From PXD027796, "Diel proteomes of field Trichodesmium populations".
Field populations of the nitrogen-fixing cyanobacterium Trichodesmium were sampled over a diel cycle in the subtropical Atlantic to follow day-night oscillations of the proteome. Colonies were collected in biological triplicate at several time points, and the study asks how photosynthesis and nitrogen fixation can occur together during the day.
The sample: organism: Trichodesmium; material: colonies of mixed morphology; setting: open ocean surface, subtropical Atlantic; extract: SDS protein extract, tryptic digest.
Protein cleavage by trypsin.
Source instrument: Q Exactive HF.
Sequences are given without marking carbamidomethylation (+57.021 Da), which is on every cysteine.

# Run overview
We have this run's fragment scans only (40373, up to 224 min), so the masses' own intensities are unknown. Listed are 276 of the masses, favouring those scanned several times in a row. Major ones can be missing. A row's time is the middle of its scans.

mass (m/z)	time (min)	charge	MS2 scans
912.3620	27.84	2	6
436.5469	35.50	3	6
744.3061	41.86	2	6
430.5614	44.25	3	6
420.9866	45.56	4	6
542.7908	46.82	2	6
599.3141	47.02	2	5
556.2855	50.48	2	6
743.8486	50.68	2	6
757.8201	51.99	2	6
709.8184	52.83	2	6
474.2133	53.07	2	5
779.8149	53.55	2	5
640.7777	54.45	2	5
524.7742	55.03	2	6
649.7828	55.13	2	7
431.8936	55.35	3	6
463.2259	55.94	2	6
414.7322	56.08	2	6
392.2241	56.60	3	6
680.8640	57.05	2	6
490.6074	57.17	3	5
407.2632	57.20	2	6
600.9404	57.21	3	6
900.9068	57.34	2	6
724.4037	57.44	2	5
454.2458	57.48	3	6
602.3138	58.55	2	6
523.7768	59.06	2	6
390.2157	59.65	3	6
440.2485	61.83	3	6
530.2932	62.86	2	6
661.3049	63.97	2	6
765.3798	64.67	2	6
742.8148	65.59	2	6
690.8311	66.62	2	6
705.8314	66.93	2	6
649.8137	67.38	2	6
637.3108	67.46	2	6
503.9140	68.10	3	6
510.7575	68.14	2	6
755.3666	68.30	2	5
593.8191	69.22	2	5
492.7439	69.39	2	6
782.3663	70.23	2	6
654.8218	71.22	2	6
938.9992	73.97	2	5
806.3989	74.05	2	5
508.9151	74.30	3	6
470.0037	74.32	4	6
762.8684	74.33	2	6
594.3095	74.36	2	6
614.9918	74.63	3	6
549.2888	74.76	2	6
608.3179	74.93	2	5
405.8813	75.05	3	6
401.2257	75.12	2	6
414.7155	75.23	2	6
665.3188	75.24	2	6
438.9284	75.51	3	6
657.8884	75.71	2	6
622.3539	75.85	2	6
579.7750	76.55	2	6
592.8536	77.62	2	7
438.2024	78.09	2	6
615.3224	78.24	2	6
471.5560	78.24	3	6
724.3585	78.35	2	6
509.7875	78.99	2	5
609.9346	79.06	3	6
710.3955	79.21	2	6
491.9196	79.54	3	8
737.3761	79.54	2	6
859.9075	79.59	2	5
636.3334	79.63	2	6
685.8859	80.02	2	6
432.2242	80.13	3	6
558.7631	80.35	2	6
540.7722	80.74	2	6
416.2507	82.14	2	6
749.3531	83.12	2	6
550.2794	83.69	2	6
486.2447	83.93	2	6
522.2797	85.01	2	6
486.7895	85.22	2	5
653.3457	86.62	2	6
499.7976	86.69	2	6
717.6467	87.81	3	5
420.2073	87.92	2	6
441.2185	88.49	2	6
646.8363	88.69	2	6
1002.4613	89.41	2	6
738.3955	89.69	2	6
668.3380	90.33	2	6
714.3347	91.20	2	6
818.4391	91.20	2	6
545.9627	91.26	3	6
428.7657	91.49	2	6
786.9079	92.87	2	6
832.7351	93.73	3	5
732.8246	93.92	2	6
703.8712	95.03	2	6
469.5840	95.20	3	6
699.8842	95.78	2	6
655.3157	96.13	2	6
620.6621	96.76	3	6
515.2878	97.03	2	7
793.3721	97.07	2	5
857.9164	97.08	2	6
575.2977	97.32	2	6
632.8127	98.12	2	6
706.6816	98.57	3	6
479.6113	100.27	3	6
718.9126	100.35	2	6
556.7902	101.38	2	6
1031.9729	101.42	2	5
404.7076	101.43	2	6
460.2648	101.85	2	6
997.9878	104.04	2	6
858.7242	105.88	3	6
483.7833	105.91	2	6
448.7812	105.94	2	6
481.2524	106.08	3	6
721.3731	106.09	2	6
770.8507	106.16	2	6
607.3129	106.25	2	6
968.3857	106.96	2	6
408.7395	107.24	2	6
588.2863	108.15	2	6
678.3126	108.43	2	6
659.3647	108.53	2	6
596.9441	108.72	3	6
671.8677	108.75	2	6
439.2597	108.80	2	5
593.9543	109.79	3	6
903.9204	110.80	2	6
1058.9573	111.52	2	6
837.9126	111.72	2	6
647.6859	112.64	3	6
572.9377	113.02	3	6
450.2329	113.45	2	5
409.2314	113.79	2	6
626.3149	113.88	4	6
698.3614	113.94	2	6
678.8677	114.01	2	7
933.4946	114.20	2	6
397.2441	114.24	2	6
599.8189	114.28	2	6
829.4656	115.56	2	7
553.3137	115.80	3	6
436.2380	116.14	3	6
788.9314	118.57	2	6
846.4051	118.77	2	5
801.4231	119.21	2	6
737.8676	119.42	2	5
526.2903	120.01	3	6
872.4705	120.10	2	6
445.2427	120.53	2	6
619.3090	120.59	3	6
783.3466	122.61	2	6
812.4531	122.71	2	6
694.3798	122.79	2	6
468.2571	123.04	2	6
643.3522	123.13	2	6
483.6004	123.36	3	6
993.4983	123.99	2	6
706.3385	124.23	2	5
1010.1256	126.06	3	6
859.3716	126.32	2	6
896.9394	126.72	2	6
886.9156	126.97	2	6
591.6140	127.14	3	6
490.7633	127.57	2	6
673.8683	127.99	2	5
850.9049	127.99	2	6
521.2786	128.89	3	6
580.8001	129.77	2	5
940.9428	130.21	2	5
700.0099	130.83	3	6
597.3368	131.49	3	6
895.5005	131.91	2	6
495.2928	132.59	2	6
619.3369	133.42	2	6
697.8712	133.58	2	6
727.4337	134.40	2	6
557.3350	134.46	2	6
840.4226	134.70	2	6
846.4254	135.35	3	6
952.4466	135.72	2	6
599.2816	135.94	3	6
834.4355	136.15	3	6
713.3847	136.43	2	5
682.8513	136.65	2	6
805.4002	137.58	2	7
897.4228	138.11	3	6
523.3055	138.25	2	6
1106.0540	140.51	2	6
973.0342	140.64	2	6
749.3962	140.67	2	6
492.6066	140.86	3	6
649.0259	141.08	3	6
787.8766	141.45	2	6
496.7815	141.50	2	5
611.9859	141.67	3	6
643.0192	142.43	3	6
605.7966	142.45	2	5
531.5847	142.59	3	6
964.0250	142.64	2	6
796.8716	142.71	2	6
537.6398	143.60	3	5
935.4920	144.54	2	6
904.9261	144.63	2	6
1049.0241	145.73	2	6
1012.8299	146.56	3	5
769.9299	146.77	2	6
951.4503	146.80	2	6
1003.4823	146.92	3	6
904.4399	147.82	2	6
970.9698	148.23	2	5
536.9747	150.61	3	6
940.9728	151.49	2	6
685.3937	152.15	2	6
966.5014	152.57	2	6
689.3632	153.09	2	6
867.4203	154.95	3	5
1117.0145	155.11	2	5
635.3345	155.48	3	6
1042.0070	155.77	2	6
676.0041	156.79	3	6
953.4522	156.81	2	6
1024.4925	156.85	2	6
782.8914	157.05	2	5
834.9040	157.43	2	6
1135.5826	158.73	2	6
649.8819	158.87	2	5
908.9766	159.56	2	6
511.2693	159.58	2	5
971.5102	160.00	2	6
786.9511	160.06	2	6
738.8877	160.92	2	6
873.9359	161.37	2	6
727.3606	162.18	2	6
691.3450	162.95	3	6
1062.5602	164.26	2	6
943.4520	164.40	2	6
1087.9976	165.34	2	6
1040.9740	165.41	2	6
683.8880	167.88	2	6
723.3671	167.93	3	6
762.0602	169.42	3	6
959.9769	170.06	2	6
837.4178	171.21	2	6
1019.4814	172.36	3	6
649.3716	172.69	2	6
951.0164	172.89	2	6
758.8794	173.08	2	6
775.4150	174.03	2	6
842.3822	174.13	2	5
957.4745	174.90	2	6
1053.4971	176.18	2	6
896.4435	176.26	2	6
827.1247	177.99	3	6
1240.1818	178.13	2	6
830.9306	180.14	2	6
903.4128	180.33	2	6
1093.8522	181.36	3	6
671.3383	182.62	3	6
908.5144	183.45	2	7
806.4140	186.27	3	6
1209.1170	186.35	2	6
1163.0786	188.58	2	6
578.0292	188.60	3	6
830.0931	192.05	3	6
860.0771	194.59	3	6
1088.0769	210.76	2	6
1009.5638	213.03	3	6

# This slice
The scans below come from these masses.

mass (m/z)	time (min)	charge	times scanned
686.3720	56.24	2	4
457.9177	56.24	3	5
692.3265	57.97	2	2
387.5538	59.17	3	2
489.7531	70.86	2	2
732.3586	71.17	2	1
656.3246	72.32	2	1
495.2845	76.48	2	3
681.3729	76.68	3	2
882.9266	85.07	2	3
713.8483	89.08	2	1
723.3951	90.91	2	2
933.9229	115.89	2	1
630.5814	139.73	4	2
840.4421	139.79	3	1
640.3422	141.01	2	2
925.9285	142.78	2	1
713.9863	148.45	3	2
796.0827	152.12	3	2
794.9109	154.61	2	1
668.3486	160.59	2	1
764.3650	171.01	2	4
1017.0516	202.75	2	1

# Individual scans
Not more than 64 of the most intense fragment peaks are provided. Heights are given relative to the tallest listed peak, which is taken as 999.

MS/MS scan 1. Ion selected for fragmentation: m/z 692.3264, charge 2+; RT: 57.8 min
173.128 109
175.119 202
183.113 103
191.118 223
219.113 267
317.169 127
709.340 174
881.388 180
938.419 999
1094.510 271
Putative peptide: AFAGVGGDSSGTTTR, 0.90
Identified fragments:
mz,ion
175.119,y1
709.340,y7
881.388,y9
938.419,y10
1094.510,y12
219.113,b2
191.118,a2

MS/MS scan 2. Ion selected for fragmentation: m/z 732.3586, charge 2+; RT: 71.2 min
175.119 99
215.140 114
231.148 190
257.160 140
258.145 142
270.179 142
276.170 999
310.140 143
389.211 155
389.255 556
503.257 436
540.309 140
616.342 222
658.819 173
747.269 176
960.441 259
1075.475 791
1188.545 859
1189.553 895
Putative peptide: FKIDNDDLNNQK, 0.99
Identified fragments:
mz,ion
389.211,y3
503.257,y4
616.342,y5
960.441,y8
1075.475,y9
1188.545,y10
658.819,y11²⁺
276.170,b2
389.255,b3
1189.553,b10
257.160,y2-H2O
258.145,y2-NH3

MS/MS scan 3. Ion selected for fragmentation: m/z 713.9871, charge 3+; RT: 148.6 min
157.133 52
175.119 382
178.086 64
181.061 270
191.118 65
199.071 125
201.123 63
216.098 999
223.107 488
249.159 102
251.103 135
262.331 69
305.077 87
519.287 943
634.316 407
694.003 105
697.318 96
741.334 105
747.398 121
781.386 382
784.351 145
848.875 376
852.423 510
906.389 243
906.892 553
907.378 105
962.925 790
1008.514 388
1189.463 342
Putative peptide: SQIDESSFTDGVAFDGSSIR plus a sodium ion in place of a proton (+21.982 Da), site not determined, 0.90
Identified fragments:
mz,ion
175.119,y1
519.287,y5
634.316,y6
781.386,y7
852.423,y8
1008.514,y10
697.318,y13²⁺
784.351,y15²⁺
848.875,y16²⁺
906.389,y17²⁺
962.925,y18²⁺
216.098,b2
1189.463,b11
199.071,b2-NH3
201.123,int SI

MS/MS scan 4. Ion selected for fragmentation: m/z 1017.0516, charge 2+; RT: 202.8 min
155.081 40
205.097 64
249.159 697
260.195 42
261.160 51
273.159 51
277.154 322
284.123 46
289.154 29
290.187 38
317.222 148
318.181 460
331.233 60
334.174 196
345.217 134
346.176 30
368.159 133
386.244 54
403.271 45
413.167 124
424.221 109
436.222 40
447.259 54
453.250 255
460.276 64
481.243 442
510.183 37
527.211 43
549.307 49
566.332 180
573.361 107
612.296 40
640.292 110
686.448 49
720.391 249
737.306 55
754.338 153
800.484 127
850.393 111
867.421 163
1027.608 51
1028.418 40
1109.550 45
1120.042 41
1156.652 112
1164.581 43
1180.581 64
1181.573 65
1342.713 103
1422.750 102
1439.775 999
Putative peptide: YIFGLPGEENLNILEALK, 0.99
Identified fragments:
mz,ion
260.195,y2
331.233,y3
460.276,y4
573.361,y5
686.448,y6
800.484,y7
1027.608,y9
1156.652,y10
1342.713,y12
1439.775,y13
720.391,y13²⁺
277.154,b2
424.221,b3
481.243,b4
1422.750,y13-NH3
249.159,a2
453.250,a4
155.081,int PG
205.097,int FG
261.160,int IF
284.123,int PGE
318.181,int IFG
413.167,int PGEE
527.211,int PGEEN
640.292,int PGEENL

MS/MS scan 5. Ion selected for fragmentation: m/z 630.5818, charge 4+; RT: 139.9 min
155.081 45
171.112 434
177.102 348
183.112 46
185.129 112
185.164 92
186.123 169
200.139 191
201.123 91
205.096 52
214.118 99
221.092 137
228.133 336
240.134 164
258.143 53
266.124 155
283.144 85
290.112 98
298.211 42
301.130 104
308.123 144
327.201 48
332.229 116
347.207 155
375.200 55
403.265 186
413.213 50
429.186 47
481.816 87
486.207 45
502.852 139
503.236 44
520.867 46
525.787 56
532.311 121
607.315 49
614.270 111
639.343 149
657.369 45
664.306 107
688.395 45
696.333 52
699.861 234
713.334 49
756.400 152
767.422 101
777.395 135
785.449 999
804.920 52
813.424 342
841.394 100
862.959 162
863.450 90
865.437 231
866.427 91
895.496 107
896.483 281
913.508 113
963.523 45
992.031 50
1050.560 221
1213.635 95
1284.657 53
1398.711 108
Putative peptide: AVGFYGSLVNINAYHQPGVEAGKK, 0.99
Identified fragments:
mz,ion
332.229,y3
403.265,y4
532.311,y5
688.395,y7
785.449,y8
913.508,y9
1050.560,y10
525.787,y10²⁺
1213.635,y11
607.315,y11²⁺
1284.657,y12
1398.711,y13
699.861,y13²⁺
756.400,y14²⁺
813.424,y15²⁺
862.959,y16²⁺
171.112,b2
228.133,b3
375.200,b4
258.143,y5-NH3²⁺
895.496,y9-H2O
896.483,y9-NH3
804.920,y15-NH3²⁺
664.306,b7-H2O
777.395,b8-H2O
200.139,a3
347.207,a4
155.081,int PG
177.102,int GF-CO
183.112,int SL-H2O
186.123,int GK
201.123,int SL
205.096,int GF
214.118,int VN
221.092,int YG
266.124,int HQ
290.112,int YGS-H2O
301.130,int YH
308.123,int YGS
327.201,int LVN
413.213,int NINA
429.186,int YHQ
486.207,int NAYH

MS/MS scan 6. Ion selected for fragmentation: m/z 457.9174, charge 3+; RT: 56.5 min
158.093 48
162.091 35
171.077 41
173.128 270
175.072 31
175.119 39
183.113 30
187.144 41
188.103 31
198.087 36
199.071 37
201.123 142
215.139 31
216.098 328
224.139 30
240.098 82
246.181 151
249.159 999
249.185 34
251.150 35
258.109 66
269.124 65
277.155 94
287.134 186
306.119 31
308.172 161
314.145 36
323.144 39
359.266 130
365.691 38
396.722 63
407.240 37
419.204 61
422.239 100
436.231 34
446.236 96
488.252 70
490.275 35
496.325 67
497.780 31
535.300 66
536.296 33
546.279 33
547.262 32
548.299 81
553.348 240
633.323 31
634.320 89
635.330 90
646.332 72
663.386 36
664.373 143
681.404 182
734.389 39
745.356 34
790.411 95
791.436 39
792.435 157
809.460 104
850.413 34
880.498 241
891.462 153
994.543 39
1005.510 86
Putative peptide: YLTNAQQGHLVK, 0.99
Identified fragments:
mz,ion
246.181,y2
359.266,y3
496.325,y4
553.348,y5
681.404,y6
809.460,y7
880.498,y8
994.543,y9
497.780,y9²⁺
548.299,y10²⁺
277.155,b2
664.373,y6-NH3
792.435,y7-NH3
396.722,y7-NH3²⁺
249.159,a2
187.144,int LT-CO
188.103,int TN-CO
198.087,int TN-H2O
215.139,int LT
216.098,int TN
251.150,int HL
269.124,int TNA-H2O
287.134,int TNA
308.172,int GHL
314.145,int NAQ
323.144,int QGH
407.240,int GHLV
436.231,int QGHL

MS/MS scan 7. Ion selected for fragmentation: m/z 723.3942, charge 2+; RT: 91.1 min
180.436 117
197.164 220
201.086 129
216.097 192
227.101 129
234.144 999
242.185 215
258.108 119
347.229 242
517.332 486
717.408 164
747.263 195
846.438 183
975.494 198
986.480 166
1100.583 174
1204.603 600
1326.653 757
Putative peptide: KITQEEAEGLLSK, 0.99
Identified fragments:
mz,ion
234.144,y2
347.229,y3
517.332,y5
717.408,y7
975.494,y9
1204.603,y11
242.185,b2
986.480,b9
201.086,int EA
258.108,int QE

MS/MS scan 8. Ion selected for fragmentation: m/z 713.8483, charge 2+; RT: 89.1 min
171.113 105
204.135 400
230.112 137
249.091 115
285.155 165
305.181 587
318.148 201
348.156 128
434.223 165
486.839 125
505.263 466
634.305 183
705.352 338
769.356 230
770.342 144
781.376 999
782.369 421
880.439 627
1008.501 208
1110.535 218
Putative peptide: LGM(ox)TQVFEAETGK, 0.99
Identified fragments:
mz,ion
204.135,y2
305.181,y3
434.223,y4
505.263,y5
634.305,y6
781.376,y7
880.439,y8
1008.501,y9
171.113,b2
318.148,b3
230.112,int TQ
249.091,int M(ox)T
348.156,int FEA

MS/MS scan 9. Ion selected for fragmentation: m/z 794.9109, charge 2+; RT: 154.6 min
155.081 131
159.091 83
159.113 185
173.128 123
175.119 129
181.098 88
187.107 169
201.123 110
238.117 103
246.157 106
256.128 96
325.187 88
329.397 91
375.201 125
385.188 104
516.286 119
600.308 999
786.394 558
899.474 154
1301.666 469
Putative peptide: SVTPGTFIWPGAEAR, 0.99
Identified fragments:
mz,ion
175.119,y1
246.157,y2
375.201,y3
600.308,y6
786.394,y7
899.474,y8
1301.666,y12
187.107,b2
385.188,y7-NH3²⁺
159.113,a2
155.081,int PG
173.128,int VT-CO
201.123,int VT
238.117,int TPG-H2O
256.128,int TPG
516.286,int PGTFI
159.091,imm. W

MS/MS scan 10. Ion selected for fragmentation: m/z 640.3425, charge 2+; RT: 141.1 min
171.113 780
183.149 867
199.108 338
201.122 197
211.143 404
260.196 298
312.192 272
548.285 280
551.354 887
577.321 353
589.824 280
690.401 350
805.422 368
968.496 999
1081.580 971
Putative peptide: TPLYDLSTELK, 0.99
Identified fragments:
mz,ion
260.196,y2
577.321,y5
690.401,y6
805.422,y7
968.496,y8
1081.580,y9
589.824,y10²⁺
199.108,b2
312.192,b3
171.113,a2
183.149,int PL-CO
201.122,int LS
211.143,int PL

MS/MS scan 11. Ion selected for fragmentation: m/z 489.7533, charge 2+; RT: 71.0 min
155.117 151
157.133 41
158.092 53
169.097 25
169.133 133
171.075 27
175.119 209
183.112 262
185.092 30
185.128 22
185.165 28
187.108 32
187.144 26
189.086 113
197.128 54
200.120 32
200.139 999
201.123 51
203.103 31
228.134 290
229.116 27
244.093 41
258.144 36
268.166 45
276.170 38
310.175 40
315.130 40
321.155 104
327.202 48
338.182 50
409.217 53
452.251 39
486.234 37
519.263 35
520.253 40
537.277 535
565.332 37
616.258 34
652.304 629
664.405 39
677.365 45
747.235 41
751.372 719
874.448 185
Putative peptide: NLVDQAYR, 0.99
Identified fragments:
mz,ion
175.119,y1
338.182,y2
409.217,y3
537.277,y4
652.304,y5
751.372,y6
228.134,b2
327.202,b3
158.092,y1-NH3
321.155,y2-NH3
519.263,y4-H2O
520.253,y4-NH3
310.175,b3-NH3
200.139,a2
244.093,int DQ
315.130,int DQA

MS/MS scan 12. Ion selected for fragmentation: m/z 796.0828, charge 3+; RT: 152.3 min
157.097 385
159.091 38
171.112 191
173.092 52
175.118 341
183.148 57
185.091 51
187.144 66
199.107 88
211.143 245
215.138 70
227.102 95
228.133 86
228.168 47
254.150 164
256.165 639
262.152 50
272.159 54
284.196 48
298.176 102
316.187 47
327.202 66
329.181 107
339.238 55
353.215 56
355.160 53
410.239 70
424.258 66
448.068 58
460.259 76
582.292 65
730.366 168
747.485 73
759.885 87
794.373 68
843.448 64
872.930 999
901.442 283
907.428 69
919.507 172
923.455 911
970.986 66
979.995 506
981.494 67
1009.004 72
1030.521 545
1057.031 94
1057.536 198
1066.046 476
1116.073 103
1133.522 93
Putative peptide: GVVATLTPEQLNEDRLQFAER, 0.99
Identified fragments:
mz,ion
175.118,y1
919.507,y7
460.259,y7²⁺
582.292,y9²⁺
759.885,y12²⁺
872.930,y14²⁺
923.455,y15²⁺
979.995,y16²⁺
1030.521,y17²⁺
1066.046,y18²⁺
157.097,b2
256.165,b3
327.202,b4
970.986,y16-H2O²⁺
1057.031,y18-H2O²⁺
410.239,b5-H2O
228.168,a3
171.112,int VA
173.092,int AT
187.144,int TL-CO
199.107,int TP
215.138,int TL
227.102,int PE
228.133,int LN
254.150,int VAT-H2O
272.159,int VAT
298.176,int TLT-H2O
316.187,int TLT
355.160,int PEQ
1057.536,y18-H2O²⁺ iso1

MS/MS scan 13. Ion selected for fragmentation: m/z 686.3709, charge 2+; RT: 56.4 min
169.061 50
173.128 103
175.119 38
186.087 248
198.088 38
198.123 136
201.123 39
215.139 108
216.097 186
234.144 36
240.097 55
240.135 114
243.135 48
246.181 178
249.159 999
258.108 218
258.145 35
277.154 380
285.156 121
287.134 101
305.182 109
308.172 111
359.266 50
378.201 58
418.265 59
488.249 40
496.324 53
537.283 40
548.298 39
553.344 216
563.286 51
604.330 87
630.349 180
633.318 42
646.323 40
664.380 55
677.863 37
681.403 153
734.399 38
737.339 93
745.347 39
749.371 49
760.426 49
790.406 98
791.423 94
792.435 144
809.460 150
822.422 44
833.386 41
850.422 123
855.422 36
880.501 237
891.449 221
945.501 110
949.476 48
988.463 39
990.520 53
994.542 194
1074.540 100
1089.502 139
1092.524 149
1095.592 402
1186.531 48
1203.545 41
The same neutral mass as scan 6, at another charge and at about the same time. The peaks in common include that scan's y3, y4, y5, y6, y7, y8, y9 and y10²⁺.
Putative peptide: YLTNAQQGHLVK, 0.99
Identified fragments:
mz,ion
246.181,y2
359.266,y3
496.324,y4
553.344,y5
681.403,y6
809.460,y7
880.501,y8
994.542,y9
1095.592,y10
548.298,y10²⁺
277.154,b2
378.201,b3
563.286,b5
664.380,y6-NH3
792.435,y7-NH3
249.159,a2
677.863,precursor-NH3²⁺
186.087,int NA
198.088,int TN-H2O
215.139,int LT
216.097,int TN
287.134,int TNA
308.172,int GHL

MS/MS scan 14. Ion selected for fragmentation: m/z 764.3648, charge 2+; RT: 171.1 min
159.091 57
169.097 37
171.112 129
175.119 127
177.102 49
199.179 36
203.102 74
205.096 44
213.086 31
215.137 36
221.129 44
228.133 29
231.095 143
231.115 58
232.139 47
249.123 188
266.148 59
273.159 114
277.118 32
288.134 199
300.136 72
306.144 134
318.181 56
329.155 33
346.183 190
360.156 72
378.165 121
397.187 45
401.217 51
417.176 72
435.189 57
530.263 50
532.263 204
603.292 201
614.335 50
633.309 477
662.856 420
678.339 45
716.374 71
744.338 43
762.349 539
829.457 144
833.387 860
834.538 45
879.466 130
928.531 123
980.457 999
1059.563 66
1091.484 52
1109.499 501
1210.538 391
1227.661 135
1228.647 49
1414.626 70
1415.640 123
Putative peptide: LGFTEFAETWNGR, 0.99
Identified fragments:
mz,ion
175.119,y1
232.139,y2
346.183,y3
532.263,y4
633.309,y5
762.349,y6
833.387,y7
980.457,y8
1109.499,y9
1210.538,y10
1414.626,y12
171.112,b2
318.181,b3
329.155,y3-NH3
744.338,y6-H2O
1091.484,y9-H2O
401.217,b4-H2O
530.263,b5-H2O
177.102,int GF-CO
203.102,int TE-CO
205.096,int GF
213.086,int TE-H2O
221.129,int FT-CO
231.095,int TE
231.115,int FT-H2O
249.123,int FT
277.118,int EF
288.134,int TW
306.144,int GFT
360.156,int FTE-H2O
378.165,int FTE
417.176,int ETW
435.189,int GFTE
159.091,imm. W

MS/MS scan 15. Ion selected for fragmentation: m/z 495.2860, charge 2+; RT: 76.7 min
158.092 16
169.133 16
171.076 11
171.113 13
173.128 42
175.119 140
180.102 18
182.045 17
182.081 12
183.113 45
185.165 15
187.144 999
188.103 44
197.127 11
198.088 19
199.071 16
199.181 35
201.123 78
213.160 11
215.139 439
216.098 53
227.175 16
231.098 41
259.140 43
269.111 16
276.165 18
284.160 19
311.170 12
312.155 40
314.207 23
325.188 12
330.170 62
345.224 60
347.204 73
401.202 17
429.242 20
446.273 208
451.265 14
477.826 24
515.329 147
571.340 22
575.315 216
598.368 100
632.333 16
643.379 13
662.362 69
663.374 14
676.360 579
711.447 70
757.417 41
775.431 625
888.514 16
Putative peptide: TLVTEVATR, 0.99
Identified fragments:
mz,ion
175.119,y1
276.165,y2
347.204,y3
446.273,y4
575.315,y5
676.360,y6
775.431,y7
888.514,y8
215.139,b2
314.207,b3
158.092,y1-NH3
259.140,y2-NH3
429.242,y4-NH3
330.170,y6-NH3²⁺
757.417,y7-H2O
197.127,b2-H2O
187.144,a2
171.113,int VA
173.128,int VT-CO
183.113,int VT-H2O
185.165,int LV-CO
201.123,int VT
213.160,int LV
231.098,int TE
401.202,int TEVA

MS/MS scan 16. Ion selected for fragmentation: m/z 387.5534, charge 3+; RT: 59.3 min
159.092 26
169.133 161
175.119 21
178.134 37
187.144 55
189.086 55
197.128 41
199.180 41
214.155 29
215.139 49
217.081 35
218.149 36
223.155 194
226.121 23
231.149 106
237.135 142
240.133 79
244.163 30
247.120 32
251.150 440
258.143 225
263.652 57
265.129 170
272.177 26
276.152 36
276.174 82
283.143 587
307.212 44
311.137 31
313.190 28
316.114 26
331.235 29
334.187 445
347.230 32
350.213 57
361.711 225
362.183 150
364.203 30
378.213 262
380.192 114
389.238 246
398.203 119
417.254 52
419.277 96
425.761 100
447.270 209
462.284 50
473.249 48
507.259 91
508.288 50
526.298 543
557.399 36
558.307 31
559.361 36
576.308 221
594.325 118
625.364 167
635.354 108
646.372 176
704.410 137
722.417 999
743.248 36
Putative peptide: YFKPVHLEK, 0.99
Identified fragments:
mz,ion
276.152,y2
389.238,y3
526.298,y4
263.652,y4²⁺
625.364,y5
313.190,y5²⁺
722.417,y6
361.711,y6²⁺
425.761,y7²⁺
311.137,b2
635.354,b5
258.143,y2-H2O
508.288,y4-H2O
704.410,y6-H2O
283.143,a2
169.133,int PV-CO
197.128,int PV
223.155,int HL-CO
237.135,int VH
251.150,int HL
334.187,int PVH
362.183,int HLE-H2O
380.192,int HLE
447.270,int PVHL
462.284,int KPVH
576.308,int PVHLE

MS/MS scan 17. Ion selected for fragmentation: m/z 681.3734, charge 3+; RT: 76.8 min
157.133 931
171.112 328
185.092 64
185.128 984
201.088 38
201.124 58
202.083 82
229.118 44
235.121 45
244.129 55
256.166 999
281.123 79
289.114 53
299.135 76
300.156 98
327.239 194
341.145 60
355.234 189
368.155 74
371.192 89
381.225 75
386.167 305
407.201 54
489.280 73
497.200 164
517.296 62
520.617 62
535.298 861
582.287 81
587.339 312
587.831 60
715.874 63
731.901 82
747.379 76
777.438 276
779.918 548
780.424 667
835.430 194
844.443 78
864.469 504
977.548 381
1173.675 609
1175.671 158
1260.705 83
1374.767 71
Putative peptide: AIAVEPSNSPVLSGGKPGPHK, 0.99
Identified fragments:
mz,ion
381.225,y3
535.298,y5
777.438,y8
864.469,y9
977.548,y10
489.280,y10²⁺
1173.675,y12
587.339,y12²⁺
1260.705,y13
779.918,y16²⁺
844.443,y17²⁺
185.128,b2
256.166,b3
355.234,b4
835.430,y17-H2O²⁺
157.133,a2
327.239,a4
171.112,int AV
185.092,int PS
201.124,int LS
202.083,int SN
229.118,int VE
235.121,int PH
281.123,int PSN-H2O
289.114,int SNS
299.135,int PSN
300.156,int AVE
386.167,int PSNS
582.287,int PSNSPV
780.424,y16²⁺ iso1

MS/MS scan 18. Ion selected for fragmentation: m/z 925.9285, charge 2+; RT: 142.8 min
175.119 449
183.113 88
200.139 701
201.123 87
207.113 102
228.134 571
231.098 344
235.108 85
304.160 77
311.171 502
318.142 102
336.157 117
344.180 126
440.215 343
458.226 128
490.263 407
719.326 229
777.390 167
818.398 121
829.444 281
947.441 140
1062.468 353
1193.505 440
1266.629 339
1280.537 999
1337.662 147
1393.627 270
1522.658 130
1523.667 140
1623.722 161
Putative peptide: NLTEISMDEVNDSIDR, 0.99
Identified fragments:
mz,ion
175.119,y1
490.263,y4
719.326,y6
818.398,y7
947.441,y8
1062.468,y9
1193.505,y10
1280.537,y11
1393.627,y12
1522.658,y13
1623.722,y14
228.134,b2
458.226,b4
311.171,b3-H2O
440.215,b4-H2O
200.139,a2
183.113,int IS-H2O
201.123,int IS
231.098,int TE
344.180,int LTE
1523.667,y13 iso1

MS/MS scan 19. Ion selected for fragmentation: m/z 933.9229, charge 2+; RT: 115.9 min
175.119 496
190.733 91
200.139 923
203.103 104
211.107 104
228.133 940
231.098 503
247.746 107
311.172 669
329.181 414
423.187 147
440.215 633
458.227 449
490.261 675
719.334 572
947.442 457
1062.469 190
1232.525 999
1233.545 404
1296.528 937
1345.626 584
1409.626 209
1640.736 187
Compared with scan 18, the neutral mass is about 15.99 Da heavier. Recurring here: scan 18's b2, b4, y1, y4, y6, y8 and y9. Moved by the same mass: that scan's y11 to 1296.528, y12 to 1409.626.
Putative peptide: NLTEISM(ox)DEVNDSIDR, 0.99
Identified fragments:
mz,ion
175.119,y1
490.261,y4
719.334,y6
947.442,y8
1062.469,y9
1296.528,y11
1409.626,y12
228.133,b2
329.181,b3
458.227,b4
1345.626,y12-CH4SO
211.107,b2-NH3
311.172,b3-H2O
440.215,b4-H2O
200.139,a2
203.103,int TE-CO
231.098,int TE

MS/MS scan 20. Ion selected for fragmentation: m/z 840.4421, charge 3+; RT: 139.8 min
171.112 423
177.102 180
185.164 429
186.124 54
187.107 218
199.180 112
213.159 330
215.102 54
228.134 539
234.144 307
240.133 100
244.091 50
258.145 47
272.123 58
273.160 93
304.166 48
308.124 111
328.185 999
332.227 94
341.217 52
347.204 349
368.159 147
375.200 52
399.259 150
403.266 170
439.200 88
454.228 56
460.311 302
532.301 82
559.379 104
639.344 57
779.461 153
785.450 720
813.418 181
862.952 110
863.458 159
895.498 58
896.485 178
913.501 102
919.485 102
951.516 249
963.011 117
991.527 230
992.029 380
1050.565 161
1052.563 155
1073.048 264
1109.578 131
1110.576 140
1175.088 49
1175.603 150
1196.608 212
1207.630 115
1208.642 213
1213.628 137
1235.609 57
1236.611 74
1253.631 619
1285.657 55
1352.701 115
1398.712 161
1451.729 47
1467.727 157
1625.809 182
The same neutral mass as scan 5, in a different charge state and at about the same time. The peaks in common include that scan's y5, y8, y9, y10, y11, y13, y15²⁺ and y16²⁺.
Putative peptide: AVGFYGSLVNINAYHQPGVEAGKK, 0.99
Identified fragments:
mz,ion
332.227,y3
403.266,y4
532.301,y5
785.450,y8
913.501,y9
1050.565,y10
1213.628,y11
1398.712,y13
1625.809,y15
813.418,y15²⁺
862.952,y16²⁺
919.485,y17²⁺
963.011,y18²⁺
991.527,y19²⁺
1073.048,y20²⁺
1175.088,y22²⁺
171.112,b2
228.134,b3
375.200,b4
258.145,y5-NH3²⁺
895.498,y9-H2O
896.485,y9-NH3
1196.608,y11-NH3
1451.729,b14-H2O
347.204,a4
304.166,int VGF
308.124,int YGS
368.159,int GFY
454.228,int PGVEA
863.458,y16²⁺ iso1
992.029,y19²⁺ iso1

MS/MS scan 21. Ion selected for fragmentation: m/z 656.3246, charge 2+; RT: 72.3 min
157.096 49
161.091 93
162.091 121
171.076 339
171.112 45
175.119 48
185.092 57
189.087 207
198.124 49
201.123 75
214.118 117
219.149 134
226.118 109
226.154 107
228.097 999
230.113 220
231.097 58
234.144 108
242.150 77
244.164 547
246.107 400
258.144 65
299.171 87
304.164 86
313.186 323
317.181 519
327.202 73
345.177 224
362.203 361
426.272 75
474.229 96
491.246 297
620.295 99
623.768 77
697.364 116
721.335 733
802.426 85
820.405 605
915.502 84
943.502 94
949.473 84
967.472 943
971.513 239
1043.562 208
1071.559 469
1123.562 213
Putative peptide: STGVFVTEEGASK, 0.99
Identified fragments:
mz,ion
234.144,y2
362.203,y4
491.246,y5
721.335,y7
820.405,y8
967.472,y9
1123.562,y11
189.087,b2
246.107,b3
345.177,b4
171.076,b2-H2O
228.097,b3-H2O
474.229,b5-H2O
161.091,a2
317.181,a4
157.096,int GV
201.123,int VT
231.097,int TE
258.144,int TGV
304.164,int GVF

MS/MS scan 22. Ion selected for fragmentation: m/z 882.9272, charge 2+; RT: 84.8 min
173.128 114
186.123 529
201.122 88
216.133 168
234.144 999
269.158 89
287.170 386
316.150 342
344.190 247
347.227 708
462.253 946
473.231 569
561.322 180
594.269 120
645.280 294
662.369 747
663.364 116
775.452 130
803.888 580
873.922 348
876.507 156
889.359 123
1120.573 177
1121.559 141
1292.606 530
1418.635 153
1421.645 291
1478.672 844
Putative peptide: not identified

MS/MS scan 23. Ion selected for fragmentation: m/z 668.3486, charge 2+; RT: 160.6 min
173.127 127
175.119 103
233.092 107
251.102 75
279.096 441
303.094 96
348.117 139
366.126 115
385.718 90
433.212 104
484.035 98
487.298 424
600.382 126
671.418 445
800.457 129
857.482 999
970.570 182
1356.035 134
Putative peptide: YDSLGQ(deam)AIAQLR, 0.99
Identified fragments:
mz,ion
175.119,y1
487.298,y4
600.382,y5
671.418,y6
800.457,y7
857.482,y8
970.570,y9
279.096,b2
366.126,b3
348.117,b3-H2O
251.102,a2

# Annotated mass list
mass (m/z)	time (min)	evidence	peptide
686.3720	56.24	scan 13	YLTNAQQGHLVK
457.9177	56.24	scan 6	YLTNAQQGHLVK
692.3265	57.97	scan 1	AFAGVGGDSSGTTTR
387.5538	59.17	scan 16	YFKPVHLEK
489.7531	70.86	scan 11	NLVDQAYR
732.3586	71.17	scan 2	FKIDNDDLNNQK
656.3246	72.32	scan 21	STGVFVTEEGASK
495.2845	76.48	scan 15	TLVTEVATR
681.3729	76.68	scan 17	AIAVEPSNSPVLSGGKPGPHK
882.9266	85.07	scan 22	no label
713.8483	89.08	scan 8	LGM(ox)TQVFEAETGK
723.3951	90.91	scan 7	KITQEEAEGLLSK
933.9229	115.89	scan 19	NLTEISM(ox)DEVNDSIDR
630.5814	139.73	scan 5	AVGFYGSLVNINAYHQPGVEAGKK
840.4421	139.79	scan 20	AVGFYGSLVNINAYHQPGVEAGKK
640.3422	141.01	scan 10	TPLYDLSTELK
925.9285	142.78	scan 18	NLTEISMDEVNDSIDR
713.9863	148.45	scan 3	SQIDESSFTDGVAFDGSSIR with a sodium ion in place of a proton (+21.982 Da) (unlocalised)
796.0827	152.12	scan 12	GVVATLTPEQLNEDRLQFAER
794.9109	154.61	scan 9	SVTPGTFIWPGAEAR
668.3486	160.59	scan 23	YDSLGQ(deam)AIAQLR
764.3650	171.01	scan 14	LGFTEFAETWNGR
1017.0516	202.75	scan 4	YIFGLPGEENLNILEALK